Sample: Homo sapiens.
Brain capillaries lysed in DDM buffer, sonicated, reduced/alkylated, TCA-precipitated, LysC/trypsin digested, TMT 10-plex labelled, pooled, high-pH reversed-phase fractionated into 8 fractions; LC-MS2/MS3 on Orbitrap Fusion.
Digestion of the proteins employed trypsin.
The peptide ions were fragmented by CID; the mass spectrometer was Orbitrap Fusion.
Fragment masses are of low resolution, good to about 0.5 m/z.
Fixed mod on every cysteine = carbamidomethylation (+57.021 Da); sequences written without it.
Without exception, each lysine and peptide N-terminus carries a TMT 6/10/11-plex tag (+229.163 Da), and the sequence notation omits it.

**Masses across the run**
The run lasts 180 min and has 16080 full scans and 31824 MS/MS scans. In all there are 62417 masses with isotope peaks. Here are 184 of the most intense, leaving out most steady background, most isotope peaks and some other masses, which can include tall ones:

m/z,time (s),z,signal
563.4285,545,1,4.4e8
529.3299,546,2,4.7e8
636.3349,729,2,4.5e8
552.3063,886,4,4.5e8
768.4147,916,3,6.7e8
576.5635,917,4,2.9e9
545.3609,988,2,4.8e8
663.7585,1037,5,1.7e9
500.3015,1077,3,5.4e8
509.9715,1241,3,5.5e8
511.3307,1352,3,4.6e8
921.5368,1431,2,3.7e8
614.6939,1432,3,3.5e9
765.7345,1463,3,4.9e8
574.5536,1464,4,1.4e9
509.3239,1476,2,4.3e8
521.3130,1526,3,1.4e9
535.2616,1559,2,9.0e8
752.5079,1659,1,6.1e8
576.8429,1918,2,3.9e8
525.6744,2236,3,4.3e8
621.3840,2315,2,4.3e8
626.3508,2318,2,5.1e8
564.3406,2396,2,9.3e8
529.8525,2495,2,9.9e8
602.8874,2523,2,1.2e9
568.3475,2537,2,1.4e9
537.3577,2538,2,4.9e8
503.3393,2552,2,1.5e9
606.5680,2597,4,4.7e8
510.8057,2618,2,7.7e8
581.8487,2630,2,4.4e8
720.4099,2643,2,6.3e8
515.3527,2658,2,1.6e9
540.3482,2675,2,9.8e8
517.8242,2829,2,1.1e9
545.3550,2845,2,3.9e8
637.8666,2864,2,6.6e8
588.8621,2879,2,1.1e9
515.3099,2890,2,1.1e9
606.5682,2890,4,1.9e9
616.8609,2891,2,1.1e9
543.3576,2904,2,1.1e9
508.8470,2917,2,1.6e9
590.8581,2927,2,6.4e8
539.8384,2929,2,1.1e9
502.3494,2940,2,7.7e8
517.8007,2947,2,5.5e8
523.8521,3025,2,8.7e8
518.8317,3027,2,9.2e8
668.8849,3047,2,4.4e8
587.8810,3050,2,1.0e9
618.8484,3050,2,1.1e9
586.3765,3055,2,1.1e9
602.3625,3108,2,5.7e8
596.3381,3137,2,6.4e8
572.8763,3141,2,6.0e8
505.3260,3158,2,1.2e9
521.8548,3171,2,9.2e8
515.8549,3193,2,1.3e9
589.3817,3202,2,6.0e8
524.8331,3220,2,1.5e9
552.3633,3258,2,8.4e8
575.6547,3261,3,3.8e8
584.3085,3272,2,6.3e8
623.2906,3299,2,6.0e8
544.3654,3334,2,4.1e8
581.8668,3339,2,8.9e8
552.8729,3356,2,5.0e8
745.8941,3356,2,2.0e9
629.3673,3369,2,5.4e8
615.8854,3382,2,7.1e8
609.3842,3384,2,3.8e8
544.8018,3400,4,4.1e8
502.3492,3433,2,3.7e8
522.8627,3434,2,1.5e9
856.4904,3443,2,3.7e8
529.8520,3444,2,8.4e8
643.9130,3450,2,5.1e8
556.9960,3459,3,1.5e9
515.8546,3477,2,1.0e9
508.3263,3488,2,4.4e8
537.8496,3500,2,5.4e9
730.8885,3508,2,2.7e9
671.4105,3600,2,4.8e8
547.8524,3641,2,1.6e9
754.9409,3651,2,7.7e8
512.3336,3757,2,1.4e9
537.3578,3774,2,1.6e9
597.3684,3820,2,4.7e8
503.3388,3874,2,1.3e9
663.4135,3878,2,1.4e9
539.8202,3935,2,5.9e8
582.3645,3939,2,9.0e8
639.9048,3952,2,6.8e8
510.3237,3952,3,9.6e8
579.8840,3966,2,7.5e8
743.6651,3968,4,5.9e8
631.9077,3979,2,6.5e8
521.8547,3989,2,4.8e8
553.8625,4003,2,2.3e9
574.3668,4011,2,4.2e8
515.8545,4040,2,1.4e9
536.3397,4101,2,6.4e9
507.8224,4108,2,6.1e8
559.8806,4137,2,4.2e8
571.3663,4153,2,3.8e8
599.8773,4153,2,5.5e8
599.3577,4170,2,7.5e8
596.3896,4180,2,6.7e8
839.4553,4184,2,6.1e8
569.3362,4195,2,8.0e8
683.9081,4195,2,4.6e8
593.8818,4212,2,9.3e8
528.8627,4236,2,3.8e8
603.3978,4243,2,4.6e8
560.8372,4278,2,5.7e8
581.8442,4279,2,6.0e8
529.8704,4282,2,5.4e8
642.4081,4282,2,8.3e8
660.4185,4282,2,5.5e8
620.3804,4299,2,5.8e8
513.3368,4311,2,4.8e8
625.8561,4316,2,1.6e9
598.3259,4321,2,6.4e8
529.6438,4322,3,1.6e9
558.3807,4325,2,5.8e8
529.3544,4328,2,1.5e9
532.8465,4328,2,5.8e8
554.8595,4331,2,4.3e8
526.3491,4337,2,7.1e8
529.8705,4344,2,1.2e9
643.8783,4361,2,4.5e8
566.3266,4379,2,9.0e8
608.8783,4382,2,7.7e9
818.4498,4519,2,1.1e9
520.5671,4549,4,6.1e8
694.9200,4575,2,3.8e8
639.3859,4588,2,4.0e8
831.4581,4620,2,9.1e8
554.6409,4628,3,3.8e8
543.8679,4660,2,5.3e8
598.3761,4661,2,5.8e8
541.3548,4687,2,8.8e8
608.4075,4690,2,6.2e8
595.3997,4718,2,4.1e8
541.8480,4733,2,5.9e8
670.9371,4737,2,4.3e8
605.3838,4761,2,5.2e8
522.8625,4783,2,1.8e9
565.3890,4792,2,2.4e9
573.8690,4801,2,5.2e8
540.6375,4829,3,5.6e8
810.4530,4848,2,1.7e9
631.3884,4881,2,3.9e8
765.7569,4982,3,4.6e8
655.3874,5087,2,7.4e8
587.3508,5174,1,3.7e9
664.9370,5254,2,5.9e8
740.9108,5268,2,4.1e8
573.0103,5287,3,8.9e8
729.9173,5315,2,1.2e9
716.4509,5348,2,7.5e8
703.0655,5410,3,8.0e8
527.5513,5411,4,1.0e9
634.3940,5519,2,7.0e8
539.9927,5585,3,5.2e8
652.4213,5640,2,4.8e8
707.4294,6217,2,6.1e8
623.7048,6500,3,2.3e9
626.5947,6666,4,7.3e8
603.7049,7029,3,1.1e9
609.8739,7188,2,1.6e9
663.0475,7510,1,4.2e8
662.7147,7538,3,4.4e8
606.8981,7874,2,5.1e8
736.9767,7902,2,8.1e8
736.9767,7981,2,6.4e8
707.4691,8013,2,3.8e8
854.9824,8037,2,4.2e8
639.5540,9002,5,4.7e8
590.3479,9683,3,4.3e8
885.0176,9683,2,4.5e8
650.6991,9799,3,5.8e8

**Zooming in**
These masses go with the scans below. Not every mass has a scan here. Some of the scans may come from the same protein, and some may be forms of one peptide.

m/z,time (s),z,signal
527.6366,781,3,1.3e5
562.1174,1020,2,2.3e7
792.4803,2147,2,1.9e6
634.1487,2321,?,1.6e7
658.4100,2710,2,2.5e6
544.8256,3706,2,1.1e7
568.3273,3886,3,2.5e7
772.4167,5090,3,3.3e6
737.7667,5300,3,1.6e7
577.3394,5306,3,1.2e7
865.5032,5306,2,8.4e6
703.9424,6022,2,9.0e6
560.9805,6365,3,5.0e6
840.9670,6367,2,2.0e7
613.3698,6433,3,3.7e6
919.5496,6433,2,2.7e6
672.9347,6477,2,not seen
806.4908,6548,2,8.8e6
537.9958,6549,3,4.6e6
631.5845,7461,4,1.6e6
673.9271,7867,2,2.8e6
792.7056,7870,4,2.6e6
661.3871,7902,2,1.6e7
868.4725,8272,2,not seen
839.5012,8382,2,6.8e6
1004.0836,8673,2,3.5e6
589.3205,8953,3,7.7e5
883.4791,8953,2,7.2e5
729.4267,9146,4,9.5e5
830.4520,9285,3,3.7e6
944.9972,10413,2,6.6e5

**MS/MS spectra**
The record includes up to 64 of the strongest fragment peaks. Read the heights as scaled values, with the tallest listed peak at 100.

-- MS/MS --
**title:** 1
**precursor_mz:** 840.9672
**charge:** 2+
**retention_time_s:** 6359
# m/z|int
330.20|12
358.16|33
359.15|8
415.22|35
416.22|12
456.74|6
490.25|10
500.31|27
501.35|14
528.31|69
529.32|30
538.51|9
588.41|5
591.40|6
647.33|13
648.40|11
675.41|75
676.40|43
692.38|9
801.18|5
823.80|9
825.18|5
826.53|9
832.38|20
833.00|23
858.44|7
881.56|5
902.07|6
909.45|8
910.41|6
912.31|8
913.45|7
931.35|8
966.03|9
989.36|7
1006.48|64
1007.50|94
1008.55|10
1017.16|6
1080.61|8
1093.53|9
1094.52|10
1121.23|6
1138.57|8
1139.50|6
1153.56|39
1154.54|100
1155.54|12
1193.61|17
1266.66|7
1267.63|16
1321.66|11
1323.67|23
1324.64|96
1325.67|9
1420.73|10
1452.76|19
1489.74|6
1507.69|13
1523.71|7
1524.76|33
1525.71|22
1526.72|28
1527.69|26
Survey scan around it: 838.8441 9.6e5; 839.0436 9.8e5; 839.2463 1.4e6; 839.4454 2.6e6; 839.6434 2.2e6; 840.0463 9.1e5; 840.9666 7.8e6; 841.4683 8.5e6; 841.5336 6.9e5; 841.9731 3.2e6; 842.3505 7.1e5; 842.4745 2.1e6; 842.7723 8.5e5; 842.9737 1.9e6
Peak assignments: 588.41 y5+, 909.45 y8+ +ASY, 1006.48 y9+ +P, 1153.56 y10+ +F, 1266.66 y11+ +I, 1323.67 y12+ +G, 358.16 b1+ +Q, 415.22 b2+ +G, 528.31 b3+ +I, 675.41 b4+ +F, 1093.53 b8+, 826.53 b6-NH3+, 1489.74 b12-NH3+, 330.20 a1+, 500.31 a3+, 647.33 a4+, 359.15 b1+ isotope, 416.22 b2+ isotope, 529.32 b3+ isotope, 676.40 b4+ isotope, 910.41 y8+ isotope
Best candidate: QGIFPASYVQVSR (prob. 0.99)

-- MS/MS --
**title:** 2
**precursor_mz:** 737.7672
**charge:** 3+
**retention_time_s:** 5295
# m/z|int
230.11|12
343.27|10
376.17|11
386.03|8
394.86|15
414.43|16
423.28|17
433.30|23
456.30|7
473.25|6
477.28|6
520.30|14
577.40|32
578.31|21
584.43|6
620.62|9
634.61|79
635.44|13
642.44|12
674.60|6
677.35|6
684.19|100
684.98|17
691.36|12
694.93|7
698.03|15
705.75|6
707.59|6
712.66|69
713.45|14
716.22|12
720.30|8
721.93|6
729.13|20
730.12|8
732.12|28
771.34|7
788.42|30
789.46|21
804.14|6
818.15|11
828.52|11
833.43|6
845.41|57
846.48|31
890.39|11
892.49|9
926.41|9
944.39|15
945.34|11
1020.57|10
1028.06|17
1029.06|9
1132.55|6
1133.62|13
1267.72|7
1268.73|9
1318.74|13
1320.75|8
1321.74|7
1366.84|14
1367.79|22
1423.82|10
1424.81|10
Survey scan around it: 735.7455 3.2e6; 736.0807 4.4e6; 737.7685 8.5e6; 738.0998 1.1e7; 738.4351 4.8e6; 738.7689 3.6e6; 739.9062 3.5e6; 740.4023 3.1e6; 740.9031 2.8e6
Peak assignments: 376.17 y1+ +K, 433.30 y2+ +G, 520.30 y3+ +S, 577.40 y4+ +G, 691.36 y5+ +N, 788.42 y6+ +P, 394.86 y6++, 845.41 y7+ +G, 423.28 y7++, 944.39 y8+ +V, 473.25 y8++, 1267.72 b10+, 634.61 b10++, 1366.84 b11+ +V, 684.19 b11++, 1423.82 b12+ +G, 712.66 b12++, 818.15 b14++ +PN, 890.39 b16++ +GS, 771.34 y6-NH3+, 926.41 y8-H2O+, 720.30 y13-H2O++, 732.12 prec-H2O+++, 945.34 y8+ isotope, 1424.81 b12+ isotope
Best candidate: TLRPGEVTALVGPNGSGK (prob. 0.99)

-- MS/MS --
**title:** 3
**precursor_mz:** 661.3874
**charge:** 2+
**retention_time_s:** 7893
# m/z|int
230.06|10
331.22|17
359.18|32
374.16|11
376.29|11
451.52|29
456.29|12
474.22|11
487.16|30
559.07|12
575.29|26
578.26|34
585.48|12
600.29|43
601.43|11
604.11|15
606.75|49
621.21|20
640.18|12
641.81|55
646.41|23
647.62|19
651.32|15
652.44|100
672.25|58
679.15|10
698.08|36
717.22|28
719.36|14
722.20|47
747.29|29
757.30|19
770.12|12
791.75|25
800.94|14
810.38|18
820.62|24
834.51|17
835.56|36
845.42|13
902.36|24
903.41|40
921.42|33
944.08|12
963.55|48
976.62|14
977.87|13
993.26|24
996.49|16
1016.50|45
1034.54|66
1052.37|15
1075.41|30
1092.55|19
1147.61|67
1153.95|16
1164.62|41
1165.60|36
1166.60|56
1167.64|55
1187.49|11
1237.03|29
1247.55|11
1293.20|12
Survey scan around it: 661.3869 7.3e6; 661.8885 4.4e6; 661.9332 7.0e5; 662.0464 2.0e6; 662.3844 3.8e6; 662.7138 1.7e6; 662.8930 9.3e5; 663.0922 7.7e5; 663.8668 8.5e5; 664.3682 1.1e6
Peak assignments: 575.29 y5+, 722.20 y6+ +F, 835.56 y7+ +L, 963.55 y8+ +Q, 359.18 b1+ +E, 487.16 b2+ +Q, 600.29 b3+ +L, 747.29 b4+ +F, 834.51 b5+ +S, 921.42 b6+ +S, 1034.54 b7+ +L, 1147.61 b8+ +L, 903.41 b6-H2O+, 1016.50 b7-H2O+, 331.22 a1+, 719.36 a4+, 652.44 prec-H2O++, 601.43 b3+ isotope
Best candidate: EQLFSSLLR (prob. 0.99)

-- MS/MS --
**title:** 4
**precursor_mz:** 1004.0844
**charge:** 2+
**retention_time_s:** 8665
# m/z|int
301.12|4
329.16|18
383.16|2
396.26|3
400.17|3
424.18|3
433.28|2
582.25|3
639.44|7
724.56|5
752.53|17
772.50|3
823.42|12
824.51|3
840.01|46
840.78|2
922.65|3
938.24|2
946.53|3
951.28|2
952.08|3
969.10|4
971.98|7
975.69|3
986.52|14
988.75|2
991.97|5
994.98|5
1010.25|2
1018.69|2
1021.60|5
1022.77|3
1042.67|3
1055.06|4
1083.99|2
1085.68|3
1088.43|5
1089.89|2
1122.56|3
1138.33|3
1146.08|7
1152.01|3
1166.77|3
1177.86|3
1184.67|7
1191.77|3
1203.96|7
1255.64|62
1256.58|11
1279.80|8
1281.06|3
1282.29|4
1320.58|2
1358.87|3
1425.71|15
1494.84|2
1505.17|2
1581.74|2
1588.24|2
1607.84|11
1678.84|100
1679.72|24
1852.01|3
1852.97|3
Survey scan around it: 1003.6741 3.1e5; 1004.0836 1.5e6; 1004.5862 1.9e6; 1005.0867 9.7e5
Peak assignments: 400.17 y4+, 823.42 y9+, 986.52 y10+ +Y, 1085.68 y11+ +V, 1255.64 y13+ +P[+15.9949]G, 1425.71 y15+ +GL, 1581.74 y17+ +GV, 1678.84 y18+ +P, 840.01 y18++, 329.16 b1+ +V, 582.25 b4+ +PGV, 639.44 b5+ +G, 752.53 b6+ +L, 922.65 b8+ +P[+15.9949]G, 1021.60 b9+ +V, 1184.67 b10+ +Y, 1494.84 b14+, 1607.84 b15+ +L, 383.16 y4-NH3+, 1166.77 b10-H2O+, 301.12 a1+, 724.56 a6+, 824.51 y9+ isotope, 1022.77 b9+ isotope, 1256.58 y13+ isotope, 1679.72 y18+ isotope
Best candidate: VPGVGLP[+15.9949]GVYPGGVLPGAR (prob. 0.75)

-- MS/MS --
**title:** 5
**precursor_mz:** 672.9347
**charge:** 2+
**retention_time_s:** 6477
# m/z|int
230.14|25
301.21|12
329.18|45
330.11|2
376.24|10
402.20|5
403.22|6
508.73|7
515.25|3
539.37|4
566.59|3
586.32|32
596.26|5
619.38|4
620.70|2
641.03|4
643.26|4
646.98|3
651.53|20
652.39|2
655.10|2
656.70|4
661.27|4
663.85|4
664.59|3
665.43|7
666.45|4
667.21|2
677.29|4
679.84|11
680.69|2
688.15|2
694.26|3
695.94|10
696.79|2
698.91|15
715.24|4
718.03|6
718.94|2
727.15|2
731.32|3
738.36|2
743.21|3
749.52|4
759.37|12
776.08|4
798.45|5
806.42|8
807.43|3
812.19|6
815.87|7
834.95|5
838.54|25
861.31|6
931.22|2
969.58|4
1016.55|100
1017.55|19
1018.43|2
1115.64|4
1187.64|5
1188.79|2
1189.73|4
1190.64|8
Peak assignments: 376.24 y1+ +K, 586.32 y3+ +PI, 749.52 y4+ +Y, 806.42 y5+ +G, 1016.55 y7+ +PL, 508.73 y7++, 329.18 b1+ +V, 539.37 b3+ +PL, 596.26 b4+ +G, 759.37 b5+ +Y, 969.58 b7+ +PI, 838.54 b6-H2O+, 301.21 a1+, 663.85 prec-H2O++, 807.43 y5+ isotope, 1017.55 y7+ isotope
Best candidate: VPLGYPIK (prob. 0.95)

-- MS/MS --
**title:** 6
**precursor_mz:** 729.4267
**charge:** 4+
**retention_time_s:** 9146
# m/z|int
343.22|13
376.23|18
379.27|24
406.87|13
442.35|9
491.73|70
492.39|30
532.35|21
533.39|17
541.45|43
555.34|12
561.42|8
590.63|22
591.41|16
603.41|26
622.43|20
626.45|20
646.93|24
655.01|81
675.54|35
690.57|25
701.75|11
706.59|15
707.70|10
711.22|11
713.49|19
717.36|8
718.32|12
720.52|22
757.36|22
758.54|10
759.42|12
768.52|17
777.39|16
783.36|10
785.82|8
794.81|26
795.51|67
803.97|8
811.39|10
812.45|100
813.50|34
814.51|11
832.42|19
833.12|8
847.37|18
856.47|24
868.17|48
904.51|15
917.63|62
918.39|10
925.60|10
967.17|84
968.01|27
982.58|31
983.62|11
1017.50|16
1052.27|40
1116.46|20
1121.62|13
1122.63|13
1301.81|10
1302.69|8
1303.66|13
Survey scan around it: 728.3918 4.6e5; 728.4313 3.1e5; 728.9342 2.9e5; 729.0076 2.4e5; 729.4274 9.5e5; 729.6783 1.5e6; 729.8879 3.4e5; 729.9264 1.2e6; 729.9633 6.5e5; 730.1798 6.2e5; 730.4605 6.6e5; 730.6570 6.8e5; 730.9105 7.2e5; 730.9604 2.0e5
Peak assignments: 376.23 y1+ +K, 532.35 y3+ +GV, 603.41 y4+ +A, 757.36 y6+ +PG, 379.27 y6++, 982.58 y8+ +PQ, 491.73 y8++, 541.45 y9++ +V, 626.45 y11++ +AV, 655.01 y12++ +G, 690.57 y13++ +A, 783.36 y15++ +VS, 925.60 y19++, 1052.27 y22++ +PGV, 713.49 b7+, 812.45 b8+ +V, 675.54 b15++, 768.52 b17++ +VS, 803.97 b18++ +A, 832.42 b19++ +G, 868.17 b20++ +A, 917.63 b21++ +V, 967.17 b22++ +V, 759.42 b17-H2O++, 758.54 y6+ isotope, 813.50 b8+ isotope, 983.62 y8+ isotope
Best candidate: AGAGLGGVPGVGGLGVSAGAVVPQPGAGVK (prob. 0.99)

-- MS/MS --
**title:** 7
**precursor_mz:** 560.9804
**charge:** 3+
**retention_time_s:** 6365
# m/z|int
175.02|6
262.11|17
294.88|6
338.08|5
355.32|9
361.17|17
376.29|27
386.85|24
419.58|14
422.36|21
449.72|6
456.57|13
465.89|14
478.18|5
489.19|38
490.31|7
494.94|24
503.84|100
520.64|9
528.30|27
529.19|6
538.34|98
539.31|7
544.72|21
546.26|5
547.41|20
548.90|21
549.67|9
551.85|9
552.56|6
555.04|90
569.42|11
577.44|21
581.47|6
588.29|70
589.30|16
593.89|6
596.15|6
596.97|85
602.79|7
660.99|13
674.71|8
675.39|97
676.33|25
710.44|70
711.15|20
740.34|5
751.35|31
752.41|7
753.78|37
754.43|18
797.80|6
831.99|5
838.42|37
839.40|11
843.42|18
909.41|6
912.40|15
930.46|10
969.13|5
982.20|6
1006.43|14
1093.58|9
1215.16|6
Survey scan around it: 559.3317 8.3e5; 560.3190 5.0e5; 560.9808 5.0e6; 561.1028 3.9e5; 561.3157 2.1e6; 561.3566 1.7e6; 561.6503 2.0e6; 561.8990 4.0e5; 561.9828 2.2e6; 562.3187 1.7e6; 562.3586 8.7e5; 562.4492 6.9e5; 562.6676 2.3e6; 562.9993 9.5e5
The same neutral mass as scan 1, at another charge and at about the same time. The peaks in common include scan 1's b3+, b4+, b8+, y5+, y8+ and y9+.
Peak assignments: 175.02 y1+ +R, 262.11 y2+ +S, 361.17 y3+ +V, 489.19 y4+ +Q, 588.29 y5+ +V, 294.88 y5++, 751.35 y6+ +Y, 376.29 y6++, 838.42 y7+ +S, 419.58 y7++, 909.41 y8+ +A, 1006.43 y9+ +P, 503.84 y9++, 577.44 y10++ +F, 528.30 b3+ +QGI, 675.39 b4+ +F, 386.85 b5++ +P, 843.42 b6+ +A, 422.36 b6++, 930.46 b7+ +S, 465.89 b7++, 1093.58 b8+ +Y, 547.41 b8++, 596.97 b9++ +V, 660.99 b10++ +Q, 710.44 b11++ +V, 753.78 b12++ +S, 494.94 y9-H2O++, 538.34 b8-H2O++, 555.04 prec-H2O+++, 490.31 y4+ isotope, 529.19 b3+ isotope, 589.30 y5+ isotope, 676.33 b4+ isotope, 752.41 y6+ isotope, 839.40 y7+ isotope
Best candidate: QGIFPASYVQVSR (prob. 0.99)

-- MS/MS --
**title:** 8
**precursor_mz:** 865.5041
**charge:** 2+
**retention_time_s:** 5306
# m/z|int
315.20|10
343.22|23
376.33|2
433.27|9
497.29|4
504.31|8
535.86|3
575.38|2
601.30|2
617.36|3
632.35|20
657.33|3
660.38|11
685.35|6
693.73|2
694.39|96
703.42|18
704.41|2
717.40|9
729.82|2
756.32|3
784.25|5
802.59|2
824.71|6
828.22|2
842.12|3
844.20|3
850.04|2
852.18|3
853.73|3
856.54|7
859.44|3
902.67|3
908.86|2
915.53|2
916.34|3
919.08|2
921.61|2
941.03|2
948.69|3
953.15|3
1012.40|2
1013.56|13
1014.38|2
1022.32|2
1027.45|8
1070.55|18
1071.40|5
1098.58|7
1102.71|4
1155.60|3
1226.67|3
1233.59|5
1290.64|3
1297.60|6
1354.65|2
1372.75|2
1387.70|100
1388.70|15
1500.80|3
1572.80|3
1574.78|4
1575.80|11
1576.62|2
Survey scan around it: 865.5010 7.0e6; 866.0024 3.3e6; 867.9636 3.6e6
Peak assignments: 376.33 y1+ +K, 433.27 y2+ +G, 504.31 y3+ +A, 575.38 y4+ +A, 632.35 y5+ +G, 703.42 y6+ +A, 802.59 y7+ +V, 859.44 y8+ +G, 1013.56 y10+ +PG, 1070.55 y11+ +G, 535.86 y11++, 1233.59 y12+ +Y, 617.36 y12++, 1290.64 y13+ +G, 1387.70 y14+ +P, 694.39 y14++, 343.22 b1+ +L, 497.29 b3+ +PG, 660.38 b4+ +Y, 717.40 b5+ +G, 1027.45 b9+, 1098.58 b10+ +A, 1155.60 b11+ +G, 1226.67 b12+ +A, 1297.60 b13+ +A, 1354.65 b14+ +G, 685.35 y6-H2O+, 315.20 a1+, 856.54 prec-H2O++, 704.41 y6+ isotope, 1014.38 y10+ isotope, 1071.40 y11+ isotope, 1388.70 y14+ isotope
Best candidate: LPGYGPGGVAGAAGK (prob. 0.99)

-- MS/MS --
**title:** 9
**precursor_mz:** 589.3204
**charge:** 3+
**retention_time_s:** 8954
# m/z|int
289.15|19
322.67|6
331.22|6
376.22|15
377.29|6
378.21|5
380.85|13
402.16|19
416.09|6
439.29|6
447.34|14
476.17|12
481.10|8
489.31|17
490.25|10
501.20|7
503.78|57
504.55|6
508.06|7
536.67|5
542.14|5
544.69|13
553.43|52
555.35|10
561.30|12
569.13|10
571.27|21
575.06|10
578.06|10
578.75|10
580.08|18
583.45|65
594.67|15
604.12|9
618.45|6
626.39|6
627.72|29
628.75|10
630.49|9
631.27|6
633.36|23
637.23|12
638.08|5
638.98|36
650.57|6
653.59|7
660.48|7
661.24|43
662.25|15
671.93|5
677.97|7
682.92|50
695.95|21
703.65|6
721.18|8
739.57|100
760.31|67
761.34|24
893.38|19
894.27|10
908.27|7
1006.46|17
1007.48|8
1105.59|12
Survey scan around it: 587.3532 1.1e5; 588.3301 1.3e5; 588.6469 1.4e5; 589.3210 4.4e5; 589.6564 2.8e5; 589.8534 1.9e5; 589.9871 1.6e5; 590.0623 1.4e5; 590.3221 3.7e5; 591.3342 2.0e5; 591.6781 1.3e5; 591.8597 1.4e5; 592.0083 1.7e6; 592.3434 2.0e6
Peak assignments: 289.15 y2+ +NR, 501.20 y4+ +VL, 661.24 y5+ +C, 760.31 y6+ +V, 380.85 y6++, 893.38 b6+, 447.34 b6++, 1006.46 b7+ +I, 503.78 b7++, 1105.59 b8+ +V, 553.43 b8++, 633.36 b9++ +C, 739.57 b11++ +VL, 402.16 y3+ or b2+, 682.92 y11++ or b10++, 583.45 prec-H2O+++, 662.25 y5+ isotope, 894.27 b6+ isotope, 1007.48 b7+ isotope
Best candidate: TATFENIVCVLNR (prob. 0.99)

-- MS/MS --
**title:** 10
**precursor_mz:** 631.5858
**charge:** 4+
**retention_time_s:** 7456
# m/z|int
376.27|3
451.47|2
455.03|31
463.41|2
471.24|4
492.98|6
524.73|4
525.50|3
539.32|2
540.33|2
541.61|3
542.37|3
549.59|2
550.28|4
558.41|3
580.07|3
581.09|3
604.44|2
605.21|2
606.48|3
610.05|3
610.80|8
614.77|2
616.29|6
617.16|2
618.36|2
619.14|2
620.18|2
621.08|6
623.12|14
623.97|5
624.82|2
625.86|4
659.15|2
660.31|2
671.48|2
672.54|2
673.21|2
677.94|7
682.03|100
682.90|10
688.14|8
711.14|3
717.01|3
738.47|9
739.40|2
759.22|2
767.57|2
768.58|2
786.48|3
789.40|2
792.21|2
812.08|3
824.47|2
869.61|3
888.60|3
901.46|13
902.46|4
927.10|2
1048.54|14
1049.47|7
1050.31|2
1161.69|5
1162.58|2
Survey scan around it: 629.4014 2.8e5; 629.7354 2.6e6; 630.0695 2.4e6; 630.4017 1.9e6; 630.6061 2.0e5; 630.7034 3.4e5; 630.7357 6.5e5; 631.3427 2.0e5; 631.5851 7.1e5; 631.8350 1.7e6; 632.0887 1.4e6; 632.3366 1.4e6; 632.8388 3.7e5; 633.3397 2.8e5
Peak assignments: 606.48 y6+, 682.03 y13++, 455.03 y13+++, 738.47 y14++ +I, 812.08 y15++ +F, 869.61 y16++ +D, 471.24 b3+ +AGL, 558.41 b4+ +S, 786.48 b6+ +LD, 901.46 b7+ +D, 1048.54 b8+ +F, 1161.69 b9+ +I, 540.33 b4-H2O+, 902.46 b7+ isotope, 1049.47 b8+ isotope, 1162.58 b9+ isotope
Best candidate: AGLSLDDFIPGHLQSHIGSSSR (prob. 0.90)

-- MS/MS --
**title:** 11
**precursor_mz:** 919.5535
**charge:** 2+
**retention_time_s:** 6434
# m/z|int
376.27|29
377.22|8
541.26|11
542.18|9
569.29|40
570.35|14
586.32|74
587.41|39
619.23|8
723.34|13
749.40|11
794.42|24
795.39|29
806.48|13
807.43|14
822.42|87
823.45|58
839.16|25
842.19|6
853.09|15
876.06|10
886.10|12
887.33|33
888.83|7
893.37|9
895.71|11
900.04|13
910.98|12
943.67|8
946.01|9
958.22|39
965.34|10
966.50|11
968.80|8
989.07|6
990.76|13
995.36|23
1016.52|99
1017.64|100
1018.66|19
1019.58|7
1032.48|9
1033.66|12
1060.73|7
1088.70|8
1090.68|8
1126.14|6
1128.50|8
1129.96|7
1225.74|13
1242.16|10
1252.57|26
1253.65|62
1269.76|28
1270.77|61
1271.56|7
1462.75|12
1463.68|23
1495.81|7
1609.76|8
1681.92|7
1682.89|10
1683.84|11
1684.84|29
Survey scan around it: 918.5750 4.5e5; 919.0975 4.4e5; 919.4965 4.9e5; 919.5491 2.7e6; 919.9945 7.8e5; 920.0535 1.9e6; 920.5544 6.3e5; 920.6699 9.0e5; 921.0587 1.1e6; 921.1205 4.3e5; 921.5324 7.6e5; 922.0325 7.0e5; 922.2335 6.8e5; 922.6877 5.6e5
Against scan 5, this peptide measures about 493.24 Da heavier. Recurring here: scan 5's y1+, y3+, y4+, y5+ and y7+. Moved by the same mass: scan 5's b1+ to 822.42 (b7+ here), b3+ to 1032.48 (b9+ here), b5+ to 1252.57 (b11+ here), b7+ to 1462.75 (b13+ here).
Peak assignments: 376.27 y1+ +K, 586.32 y3+ +PI, 749.40 y4+ +Y, 806.48 y5+ +G, 1016.52 y7+ +PL, 1269.76 y10+ +PGV, 569.29 b4+, 723.34 b6+ +PG, 822.42 b7+ +V, 1032.48 b9+ +PL, 1252.57 b11+ +GY, 1462.75 b13+ +PI, 541.26 a4+, 794.42 a7+, 377.22 y1+ isotope, 570.35 b4+ isotope, 823.45 b7+ isotope
Best candidate: GGPQPGVPLGYPIK (prob. 0.99)

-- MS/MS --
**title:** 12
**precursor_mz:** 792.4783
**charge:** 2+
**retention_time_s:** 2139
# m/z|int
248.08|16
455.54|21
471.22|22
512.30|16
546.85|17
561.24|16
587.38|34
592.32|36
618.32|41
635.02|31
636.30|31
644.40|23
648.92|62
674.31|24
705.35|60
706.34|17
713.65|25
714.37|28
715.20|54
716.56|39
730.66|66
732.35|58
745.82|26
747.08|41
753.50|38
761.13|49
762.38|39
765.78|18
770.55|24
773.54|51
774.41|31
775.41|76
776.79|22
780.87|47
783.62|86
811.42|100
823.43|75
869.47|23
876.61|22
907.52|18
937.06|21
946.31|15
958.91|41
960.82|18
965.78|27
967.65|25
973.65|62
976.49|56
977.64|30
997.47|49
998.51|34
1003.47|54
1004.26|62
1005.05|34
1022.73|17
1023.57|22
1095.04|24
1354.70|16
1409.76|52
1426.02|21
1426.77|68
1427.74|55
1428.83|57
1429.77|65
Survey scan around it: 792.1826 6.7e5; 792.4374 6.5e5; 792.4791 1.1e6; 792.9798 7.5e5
Peak assignments: 561.24 y4+, 674.31 y5+ +I, 811.42 y6+ +H, 471.22 y7++ +E, 997.47 y8+ +G, 587.38 b1+ +K, 644.40 b2+ +G, 773.54 b3+ +E, 1023.57 b5+ +HI, 512.30 b5++, 1409.76 b8+ +CLI, 783.62 prec-H2O++, 774.41 b3+ isotope, 998.51 y8+ isotope
Best candidate: KGEHICLIR (prob. 0.99)

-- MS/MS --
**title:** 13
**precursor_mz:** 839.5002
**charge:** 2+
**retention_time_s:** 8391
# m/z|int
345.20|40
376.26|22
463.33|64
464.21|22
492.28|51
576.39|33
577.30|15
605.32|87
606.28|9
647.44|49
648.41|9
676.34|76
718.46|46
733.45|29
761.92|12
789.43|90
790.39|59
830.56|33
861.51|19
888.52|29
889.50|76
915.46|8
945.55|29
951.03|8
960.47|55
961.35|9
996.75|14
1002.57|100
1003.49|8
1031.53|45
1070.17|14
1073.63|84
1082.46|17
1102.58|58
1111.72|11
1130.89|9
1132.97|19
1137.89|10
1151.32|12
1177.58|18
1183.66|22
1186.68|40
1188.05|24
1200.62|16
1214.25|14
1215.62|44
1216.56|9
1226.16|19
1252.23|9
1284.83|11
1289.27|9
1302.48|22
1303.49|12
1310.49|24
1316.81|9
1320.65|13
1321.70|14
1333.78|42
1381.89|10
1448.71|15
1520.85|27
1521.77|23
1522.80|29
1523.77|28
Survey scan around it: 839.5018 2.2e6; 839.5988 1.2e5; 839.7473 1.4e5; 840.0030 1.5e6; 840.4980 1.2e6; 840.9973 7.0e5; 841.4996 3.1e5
Peak assignments: 376.26 y1+ +K, 463.33 y2+ +S, 576.39 y3+ +I, 647.44 y4+ +A, 718.46 y5+ +A, 789.43 y6+ +A, 888.52 y7+ +V, 945.55 y8+ +G, 1002.57 y9+ +G, 1073.63 y10+ +A, 1186.68 y11+ +L, 1333.78 y12+ +F, 345.20 b1+ +D, 492.28 b2+ +F, 605.32 b3+ +L, 676.34 b4+ +A, 733.45 b5+ +G, 889.50 b7+ +GV, 960.47 b8+ +A, 1031.53 b9+ +A, 1102.58 b10+ +A, 1215.62 b11+ +I, 861.51 a7+, 830.56 prec-H2O++, 606.28 b3+ isotope, 961.35 b8+ isotope, 1003.49 y9+ isotope, 1216.56 b11+ isotope
Best candidate: DFLAGGVAAAISK (prob. 0.99)

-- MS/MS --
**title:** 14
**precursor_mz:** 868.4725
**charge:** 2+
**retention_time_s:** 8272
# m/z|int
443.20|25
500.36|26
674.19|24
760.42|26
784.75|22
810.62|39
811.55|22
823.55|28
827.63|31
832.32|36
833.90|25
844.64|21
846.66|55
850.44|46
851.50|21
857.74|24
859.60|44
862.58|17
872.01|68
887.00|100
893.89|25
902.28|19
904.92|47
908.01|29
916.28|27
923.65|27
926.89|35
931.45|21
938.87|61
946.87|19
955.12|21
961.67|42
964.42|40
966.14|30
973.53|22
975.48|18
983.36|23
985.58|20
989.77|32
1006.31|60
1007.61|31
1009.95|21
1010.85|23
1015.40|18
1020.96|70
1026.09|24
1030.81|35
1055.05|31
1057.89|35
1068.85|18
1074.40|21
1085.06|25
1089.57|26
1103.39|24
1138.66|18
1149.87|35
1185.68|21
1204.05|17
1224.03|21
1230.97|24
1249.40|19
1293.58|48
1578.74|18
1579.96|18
Peak assignments: 904.92 y5+, 961.67 y6+ +G, 1149.87 y8+ +ST, 1293.58 y10+ +GS, 443.20 b2+ +NV, 500.36 b3+ +G, 859.60 prec-H2O++
Best candidate: NVGSSTGEKNER (prob. 0.98)

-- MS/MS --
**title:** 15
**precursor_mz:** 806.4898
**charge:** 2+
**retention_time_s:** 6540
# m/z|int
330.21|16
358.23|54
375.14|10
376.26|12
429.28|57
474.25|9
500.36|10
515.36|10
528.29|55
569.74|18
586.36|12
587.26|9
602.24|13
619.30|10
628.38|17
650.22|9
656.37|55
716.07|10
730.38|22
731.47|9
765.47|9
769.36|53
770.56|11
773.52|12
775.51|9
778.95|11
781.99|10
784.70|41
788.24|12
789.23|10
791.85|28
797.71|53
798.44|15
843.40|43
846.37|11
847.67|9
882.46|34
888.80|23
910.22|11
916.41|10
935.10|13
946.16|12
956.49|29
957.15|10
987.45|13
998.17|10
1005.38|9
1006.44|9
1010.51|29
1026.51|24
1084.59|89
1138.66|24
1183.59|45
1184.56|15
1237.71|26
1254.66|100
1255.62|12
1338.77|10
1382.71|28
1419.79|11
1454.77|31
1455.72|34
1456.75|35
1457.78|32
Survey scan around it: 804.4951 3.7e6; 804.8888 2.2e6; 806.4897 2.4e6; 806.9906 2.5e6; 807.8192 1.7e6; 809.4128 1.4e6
Peak assignments: 375.14 y3+ +TVR, 474.25 y4+ +V, 602.24 y5+ +Q, 730.38 y6+ +Q, 843.40 y7+ +L, 956.49 y8+ +I, 1084.59 y9+ +Q, 1183.59 y10+ +V, 1254.66 y11+ +A, 358.23 b1+ +Q, 429.28 b2+ +A, 528.29 b3+ +V, 656.37 b4+ +Q, 769.36 b5+ +I, 882.46 b6+ +L, 1010.51 b7+ +Q, 1138.66 b8+ +Q, 1237.71 b9+ +V, 1338.77 b10+ +T, 1419.79 b11-H2O+, 330.21 a1+, 500.36 a3+, 628.38 a4+, 797.71 prec-H2O++, 731.47 y6+ isotope, 1184.56 y10+ isotope, 1255.62 y11+ isotope
Best candidate: QAVQILQQVTVR (prob. 0.99)

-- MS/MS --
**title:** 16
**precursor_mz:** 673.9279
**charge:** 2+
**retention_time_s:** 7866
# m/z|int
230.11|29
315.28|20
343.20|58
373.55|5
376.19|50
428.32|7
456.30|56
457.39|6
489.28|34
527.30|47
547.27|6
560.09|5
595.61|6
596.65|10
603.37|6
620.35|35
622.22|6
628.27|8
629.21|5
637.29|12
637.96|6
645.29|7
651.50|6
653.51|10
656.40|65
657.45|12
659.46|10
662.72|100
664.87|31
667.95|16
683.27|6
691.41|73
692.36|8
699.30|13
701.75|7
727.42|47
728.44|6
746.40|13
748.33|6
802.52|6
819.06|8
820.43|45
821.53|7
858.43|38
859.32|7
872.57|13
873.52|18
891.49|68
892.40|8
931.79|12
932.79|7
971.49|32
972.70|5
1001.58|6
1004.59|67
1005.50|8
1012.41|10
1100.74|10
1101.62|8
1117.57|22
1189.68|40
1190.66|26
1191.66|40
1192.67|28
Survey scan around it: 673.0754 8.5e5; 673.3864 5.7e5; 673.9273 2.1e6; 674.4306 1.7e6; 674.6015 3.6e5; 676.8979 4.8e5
Peak assignments: 376.19 y1+ +K, 489.28 y2+ +L, 620.35 y3+ +M, 691.41 y4+ +A, 820.43 y5+ +E, 891.49 y6+ +A, 1004.59 y7+ +L, 343.20 b1+ +L, 456.30 b2+ +L, 527.30 b3+ +A, 656.40 b4+ +E, 727.42 b5+ +A, 858.43 b6+ +M, 971.49 b7+ +L, 603.37 y3-NH3+, 802.52 y5-H2O+, 873.52 y6-H2O+, 315.28 a1+, 428.32 a2+, 664.87 prec-H2O++, 457.39 b2+ isotope, 657.45 b4+ isotope, 692.36 y4+ isotope, 728.44 b5+ isotope, 821.53 y5+ isotope, 859.32 b6+ isotope, 892.40 y6+ isotope, 1005.50 y7+ isotope
Best candidate: LLAEAMLK (prob. 0.99)

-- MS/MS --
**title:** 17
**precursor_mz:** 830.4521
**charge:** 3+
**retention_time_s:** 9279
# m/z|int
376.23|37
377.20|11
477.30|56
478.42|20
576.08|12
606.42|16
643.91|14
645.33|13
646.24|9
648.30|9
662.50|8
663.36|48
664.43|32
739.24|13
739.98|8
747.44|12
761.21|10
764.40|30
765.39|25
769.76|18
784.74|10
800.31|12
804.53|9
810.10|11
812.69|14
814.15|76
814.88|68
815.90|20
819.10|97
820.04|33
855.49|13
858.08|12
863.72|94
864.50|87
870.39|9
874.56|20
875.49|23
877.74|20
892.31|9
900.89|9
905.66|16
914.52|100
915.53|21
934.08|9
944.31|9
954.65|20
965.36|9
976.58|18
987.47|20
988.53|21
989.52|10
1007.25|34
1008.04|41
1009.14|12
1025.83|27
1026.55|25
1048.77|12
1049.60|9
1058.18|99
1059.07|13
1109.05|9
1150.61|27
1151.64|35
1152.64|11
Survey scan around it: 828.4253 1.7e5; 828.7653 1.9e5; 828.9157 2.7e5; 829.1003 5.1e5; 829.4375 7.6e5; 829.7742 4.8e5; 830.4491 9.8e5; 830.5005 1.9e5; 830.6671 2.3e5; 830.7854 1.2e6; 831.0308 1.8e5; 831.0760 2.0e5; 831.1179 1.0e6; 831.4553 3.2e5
Peak assignments: 376.23 y1+ +K, 477.30 y2+ +T, 606.42 y3+ +E, 663.36 y4+ +G, 764.40 y5+ +T, 1025.83 y17++, 874.56 b6+, 1150.61 b8+ +LY, 648.30 b10++ +GS, 814.15 b13++ +SNM, 863.72 b14++ +V, 1007.25 b17++ +TGE, 645.33 y4-H2O+, 377.20 y1+ isotope, 478.42 y2+ isotope
Best candidate: PLGTYILYGSSNMVTGETK (prob. 0.99)

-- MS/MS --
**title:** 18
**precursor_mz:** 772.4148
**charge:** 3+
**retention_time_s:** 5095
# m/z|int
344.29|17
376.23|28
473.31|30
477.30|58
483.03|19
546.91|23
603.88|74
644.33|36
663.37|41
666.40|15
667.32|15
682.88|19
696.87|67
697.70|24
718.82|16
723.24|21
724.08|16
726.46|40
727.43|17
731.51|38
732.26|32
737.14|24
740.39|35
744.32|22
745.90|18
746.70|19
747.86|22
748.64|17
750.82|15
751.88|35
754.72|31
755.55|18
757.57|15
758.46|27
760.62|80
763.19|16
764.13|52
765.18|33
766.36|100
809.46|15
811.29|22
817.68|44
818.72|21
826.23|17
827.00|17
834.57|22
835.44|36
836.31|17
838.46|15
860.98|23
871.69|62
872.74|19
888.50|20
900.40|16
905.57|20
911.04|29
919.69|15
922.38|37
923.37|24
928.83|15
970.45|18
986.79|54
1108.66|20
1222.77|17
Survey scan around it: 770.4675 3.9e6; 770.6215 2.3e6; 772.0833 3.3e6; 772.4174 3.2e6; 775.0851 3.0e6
Peak assignments: 376.23 y1+ +K, 477.30 y2+ +T, 663.37 y3+ +W, 835.44 y5+ +AT, 922.38 y6+ +S, 1108.66 y7+ +W, 986.79 y15++, 483.03 b7++, 546.91 b8++ +Q, 603.88 b9++ +N, 696.87 b10++ +W, 740.39 b11++ +S, 919.69 b14++ +ATW, 970.45 b15++ +T, 731.51 b11-H2O++, 726.46 y10++ or b5+, 766.36 prec-H2O+++, 836.31 y5+ isotope, 923.37 y6+ isotope
Best candidate: IPASQHTQNWSATWTK with an M+1 precursor (prob. 0.90)

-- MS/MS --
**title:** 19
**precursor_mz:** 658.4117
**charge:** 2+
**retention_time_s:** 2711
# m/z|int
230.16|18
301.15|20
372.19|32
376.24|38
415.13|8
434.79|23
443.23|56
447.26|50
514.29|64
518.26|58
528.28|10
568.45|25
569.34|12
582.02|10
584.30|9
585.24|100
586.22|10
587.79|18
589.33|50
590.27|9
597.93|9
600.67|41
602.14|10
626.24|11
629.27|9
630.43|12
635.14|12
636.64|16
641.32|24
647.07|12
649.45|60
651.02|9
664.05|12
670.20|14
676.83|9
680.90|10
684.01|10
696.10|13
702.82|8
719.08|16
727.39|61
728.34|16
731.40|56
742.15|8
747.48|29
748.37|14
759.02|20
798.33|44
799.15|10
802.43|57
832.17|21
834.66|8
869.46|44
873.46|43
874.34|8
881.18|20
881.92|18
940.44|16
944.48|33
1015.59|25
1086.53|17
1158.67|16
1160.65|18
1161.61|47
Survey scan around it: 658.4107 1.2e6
Peak assignments: 376.24 y1+ +K, 447.26 y2+ +A, 518.26 y3+ +A, 589.33 y4+ +A, 731.40 y6+ +AA, 802.43 y7+ +A, 873.46 y8+ +A, 944.48 y9+ +A, 1015.59 y10+ +A, 301.15 b1+ +A, 372.19 b2+ +A, 443.23 b3+ +A, 514.29 b4+ +A, 585.24 b5+ +A, 727.39 b7+ +AA, 798.33 b8+ +A, 869.46 b9+ +A, 940.44 b10+ +A, 649.45 prec-H2O++, 586.22 b5+ isotope, 590.27 y4+ isotope, 728.34 b7+ isotope, 799.15 b8+ isotope, 874.34 y8+ isotope
Best candidate: AAAAAAAAAAK (prob. 0.99)

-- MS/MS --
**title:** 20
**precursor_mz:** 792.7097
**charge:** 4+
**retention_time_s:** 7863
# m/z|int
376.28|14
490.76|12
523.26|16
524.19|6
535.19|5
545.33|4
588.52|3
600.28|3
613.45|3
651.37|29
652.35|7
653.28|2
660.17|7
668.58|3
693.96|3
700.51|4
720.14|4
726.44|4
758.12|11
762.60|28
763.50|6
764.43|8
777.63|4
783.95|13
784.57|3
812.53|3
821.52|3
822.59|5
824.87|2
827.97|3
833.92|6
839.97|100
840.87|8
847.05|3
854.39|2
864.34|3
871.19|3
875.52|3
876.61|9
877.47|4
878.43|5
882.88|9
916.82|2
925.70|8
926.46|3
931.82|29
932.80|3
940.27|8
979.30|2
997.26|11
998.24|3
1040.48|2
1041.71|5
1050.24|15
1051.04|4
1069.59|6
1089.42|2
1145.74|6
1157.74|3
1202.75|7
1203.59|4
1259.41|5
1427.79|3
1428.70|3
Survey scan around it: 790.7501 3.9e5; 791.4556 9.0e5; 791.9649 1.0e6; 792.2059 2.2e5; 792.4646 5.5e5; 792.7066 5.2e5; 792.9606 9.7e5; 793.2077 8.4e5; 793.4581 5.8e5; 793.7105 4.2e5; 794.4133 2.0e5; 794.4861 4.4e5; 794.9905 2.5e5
Peak assignments: 376.28 y1+ +K, 523.26 y2+ +F, 651.37 y3+ +Q, 764.43 y4+ +I, 878.43 y5+ +N, 1050.24 y14++, 613.45 b4+, 726.44 b5+ +L, 1069.59 b9+, 762.60 b11++ +PK, 875.52 b13++ +PE, 997.26 b15++ +EN, 1145.74 b18++ +PSL, 1202.75 b19++ +N, 1259.41 b20++ +I, 839.97 b20+++, 524.19 y2+ isotope, 652.35 y3+ isotope
Best candidate: GLVNLQSGAPKPEENPSLNIQFK (prob. 0.99)

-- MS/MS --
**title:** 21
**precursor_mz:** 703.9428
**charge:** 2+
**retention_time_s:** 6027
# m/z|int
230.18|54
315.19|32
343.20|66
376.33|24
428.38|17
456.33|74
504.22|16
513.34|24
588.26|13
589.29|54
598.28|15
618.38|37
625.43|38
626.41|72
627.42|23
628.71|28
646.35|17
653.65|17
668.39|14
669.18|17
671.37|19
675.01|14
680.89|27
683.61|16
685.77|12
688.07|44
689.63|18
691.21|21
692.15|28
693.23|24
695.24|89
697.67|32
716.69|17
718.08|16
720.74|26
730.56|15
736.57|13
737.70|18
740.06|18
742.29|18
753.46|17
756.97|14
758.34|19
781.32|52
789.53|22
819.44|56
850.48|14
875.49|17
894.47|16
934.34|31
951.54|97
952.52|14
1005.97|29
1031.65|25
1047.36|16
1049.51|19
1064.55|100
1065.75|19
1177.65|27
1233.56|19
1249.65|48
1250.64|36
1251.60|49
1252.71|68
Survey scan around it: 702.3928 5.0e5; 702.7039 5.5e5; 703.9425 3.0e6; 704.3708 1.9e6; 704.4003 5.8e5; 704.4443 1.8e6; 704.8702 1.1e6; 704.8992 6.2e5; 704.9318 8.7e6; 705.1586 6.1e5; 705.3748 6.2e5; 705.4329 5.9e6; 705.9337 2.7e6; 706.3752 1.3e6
Peak assignments: 376.33 y1+ +K, 504.22 y2+ +Q, 618.38 y3+ +N, 781.32 y4+ +Y, 894.47 y5+ +L, 951.54 y6+ +G, 1064.55 y7+ +I, 343.20 b1+ +L, 456.33 b2+ +I, 513.34 b3+ +G, 626.41 b4+ +L, 789.53 b5+ +Y, 1031.65 b7+ +NQ, 315.19 a1+, 428.38 a2+, 875.49 a6+, 695.24 prec-H2O++, 627.42 b4+ isotope, 952.52 y6+ isotope, 1065.75 y7+ isotope
Best candidate: LIGLYNQK (prob. 0.99)

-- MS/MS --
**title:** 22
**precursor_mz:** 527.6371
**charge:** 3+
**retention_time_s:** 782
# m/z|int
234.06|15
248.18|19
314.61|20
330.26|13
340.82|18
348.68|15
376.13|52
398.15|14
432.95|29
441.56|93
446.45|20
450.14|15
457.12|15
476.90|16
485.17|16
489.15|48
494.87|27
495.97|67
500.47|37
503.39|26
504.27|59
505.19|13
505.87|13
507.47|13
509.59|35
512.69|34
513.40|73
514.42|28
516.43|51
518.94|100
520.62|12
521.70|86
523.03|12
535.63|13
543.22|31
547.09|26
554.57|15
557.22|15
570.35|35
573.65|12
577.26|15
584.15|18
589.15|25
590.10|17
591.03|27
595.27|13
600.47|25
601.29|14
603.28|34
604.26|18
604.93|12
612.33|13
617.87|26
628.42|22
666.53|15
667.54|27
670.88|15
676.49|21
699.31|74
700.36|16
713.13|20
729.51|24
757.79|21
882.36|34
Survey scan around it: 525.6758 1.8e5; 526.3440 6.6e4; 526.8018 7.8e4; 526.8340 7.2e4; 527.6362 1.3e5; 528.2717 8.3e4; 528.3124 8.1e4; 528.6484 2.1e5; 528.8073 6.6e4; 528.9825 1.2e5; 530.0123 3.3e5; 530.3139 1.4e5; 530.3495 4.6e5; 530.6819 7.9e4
Peak assignments: 376.13 y1+ +K, 513.40 y2+ +H, 570.35 y3+ +G, 882.36 y6+ +PSQ, 441.56 y6++, 512.69 y8++ +AA, 612.33 y10++ +AQ, 557.22 b3+ +QAQ, 628.42 b4+ +A, 699.31 b5+ +A, 603.28 b10++, 521.70 prec-H2O+++, 514.42 y2+ isotope, 700.36 b5+ isotope
Best candidate: QAQAAPSQGHK (prob. 0.99)

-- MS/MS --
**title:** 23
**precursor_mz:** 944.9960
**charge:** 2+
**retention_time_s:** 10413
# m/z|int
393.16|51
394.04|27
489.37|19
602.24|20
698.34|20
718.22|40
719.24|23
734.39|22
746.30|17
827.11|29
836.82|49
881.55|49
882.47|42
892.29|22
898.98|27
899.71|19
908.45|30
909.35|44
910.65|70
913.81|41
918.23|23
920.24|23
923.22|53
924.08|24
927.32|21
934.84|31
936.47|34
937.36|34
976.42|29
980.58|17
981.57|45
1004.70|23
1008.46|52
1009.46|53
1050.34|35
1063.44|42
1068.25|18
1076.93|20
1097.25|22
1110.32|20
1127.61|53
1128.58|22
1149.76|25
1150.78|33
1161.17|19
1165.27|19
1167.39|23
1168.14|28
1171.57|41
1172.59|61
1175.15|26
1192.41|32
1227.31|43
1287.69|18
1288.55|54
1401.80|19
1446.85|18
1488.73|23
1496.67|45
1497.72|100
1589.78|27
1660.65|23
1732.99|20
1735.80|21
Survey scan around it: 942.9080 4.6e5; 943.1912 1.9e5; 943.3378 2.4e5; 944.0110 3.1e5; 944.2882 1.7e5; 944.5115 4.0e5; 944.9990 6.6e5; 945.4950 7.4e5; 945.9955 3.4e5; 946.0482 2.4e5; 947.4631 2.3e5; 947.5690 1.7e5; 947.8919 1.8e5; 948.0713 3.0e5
Peak assignments: 393.16 y3+ +FAR, 718.22 y6+ +PLD, 881.55 y7+ +Y, 980.58 y8+ +V, 1127.61 y9+ +F, 1287.69 y10+ +C, 489.37 b3+ +ATS, 602.24 b4+ +L, 909.35 b6+ +CF, 1008.46 b7+ +V, 1171.57 b8+ +Y, 1496.67 b11+ +PLD, 734.39 a5+, 719.24 y6+ isotope, 1128.58 y9+ isotope
Best candidate: ATSLCFVYPLDFAR (prob. 0.99)

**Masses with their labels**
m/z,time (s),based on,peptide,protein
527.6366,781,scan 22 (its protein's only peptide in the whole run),QAQAAPSQGHK,PLEKHM1 (rests on one peptide)
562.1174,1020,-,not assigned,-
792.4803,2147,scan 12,KGEHICLIR,SORBS3
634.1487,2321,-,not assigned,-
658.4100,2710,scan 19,AAAAAAAAAAK,ELN (or a close relative)
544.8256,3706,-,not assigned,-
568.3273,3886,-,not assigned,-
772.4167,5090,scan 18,IPASQHTQNWSATWTK with an M+1 precursor,SORBS3
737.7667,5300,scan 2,TLRPGEVTALVGPNGSGK,TAP2 (or a close relative)
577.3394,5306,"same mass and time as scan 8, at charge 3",LPGYGPGGVAGAAGK,a variant or close relative of ELN
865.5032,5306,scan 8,LPGYGPGGVAGAAGK,a variant or close relative of ELN
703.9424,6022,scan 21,LIGLYNQK,VAT1L
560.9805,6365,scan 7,QGIFPASYVQVSR,SORBS3
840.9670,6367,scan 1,QGIFPASYVQVSR,SORBS3
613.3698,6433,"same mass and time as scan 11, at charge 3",GGPQPGVPLGYPIK,ELN
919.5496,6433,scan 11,GGPQPGVPLGYPIK,ELN
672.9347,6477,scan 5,VPLGYPIK,ELN
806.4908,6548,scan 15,QAVQILQQVTVR,SH3GL2
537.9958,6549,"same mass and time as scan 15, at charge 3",QAVQILQQVTVR,SH3GL2
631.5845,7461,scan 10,AGLSLDDFIPGHLQSHIGSSSR,SORBS3
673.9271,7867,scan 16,LLAEAMLK,SH3GL2
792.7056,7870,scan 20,GLVNLQSGAPKPEENPSLNIQFK,AP3M1
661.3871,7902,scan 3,EQLFSSLLR,TAP2
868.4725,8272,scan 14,NVGSSTGEKNER,SIRT1
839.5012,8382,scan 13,DFLAGGVAAAISK,SLC25A5
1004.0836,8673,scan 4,VPGVGLP[+15.9949]GVYPGGVLPGAR (uncertain),"ELN, if the peptide is right"
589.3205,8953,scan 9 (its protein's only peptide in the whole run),TATFENIVCVLNR,TRAF2 (rests on one peptide)
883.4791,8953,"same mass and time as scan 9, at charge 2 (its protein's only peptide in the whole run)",TATFENIVCVLNR,TRAF2 (rests on one peptide)
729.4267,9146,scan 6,AGAGLGGVPGVGGLGVSAGAVVPQPGAGVK,ELN
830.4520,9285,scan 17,PLGTYILYGSSNMVTGETK,VAT1L
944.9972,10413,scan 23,ATSLCFVYPLDFAR,SLC25A5 (or a close relative)

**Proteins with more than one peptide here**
- Scans 1, 7, 10, 12 and 18: 4 peptides of Vinexin (SORBS3, O60504). These scans cover residues 10-31, 94-109, 477-485 and 502-514 of its 671 residues.
- Scans 2 and 3: 2 peptides of Antigen peptide transporter 2 (TAP2, Q03519). These scans cover residues 227-235 and 492-509 of its 686 residues. 1 of the peptides could also come from a close relative.
- Scans 5, 6, 8, 11 and 19: 5 peptides of Elastin (ELN, P15502) or of its close relatives. Scan 4 may belong here too.
- Scans 13 and 23: 2 peptides of ADP/ATP translocase 2 (SLC25A5, P05141). These scans cover residues 11-23 and 125-138 of its 298 residues. 1 of the peptides could also come from a close relative.
- Scans 15 and 16: 2 peptides of Endophilin-A1 (SH3GL2, Q99962). These scans cover residues 92-99 and 228-239 of its 352 residues.
- Scans 17 and 21: 2 peptides of Synaptic vesicle membrane protein VAT-1 homolog-like (VAT1L, Q9HCJ6). These scans cover residues 268-286 and 338-345 of its 419 residues.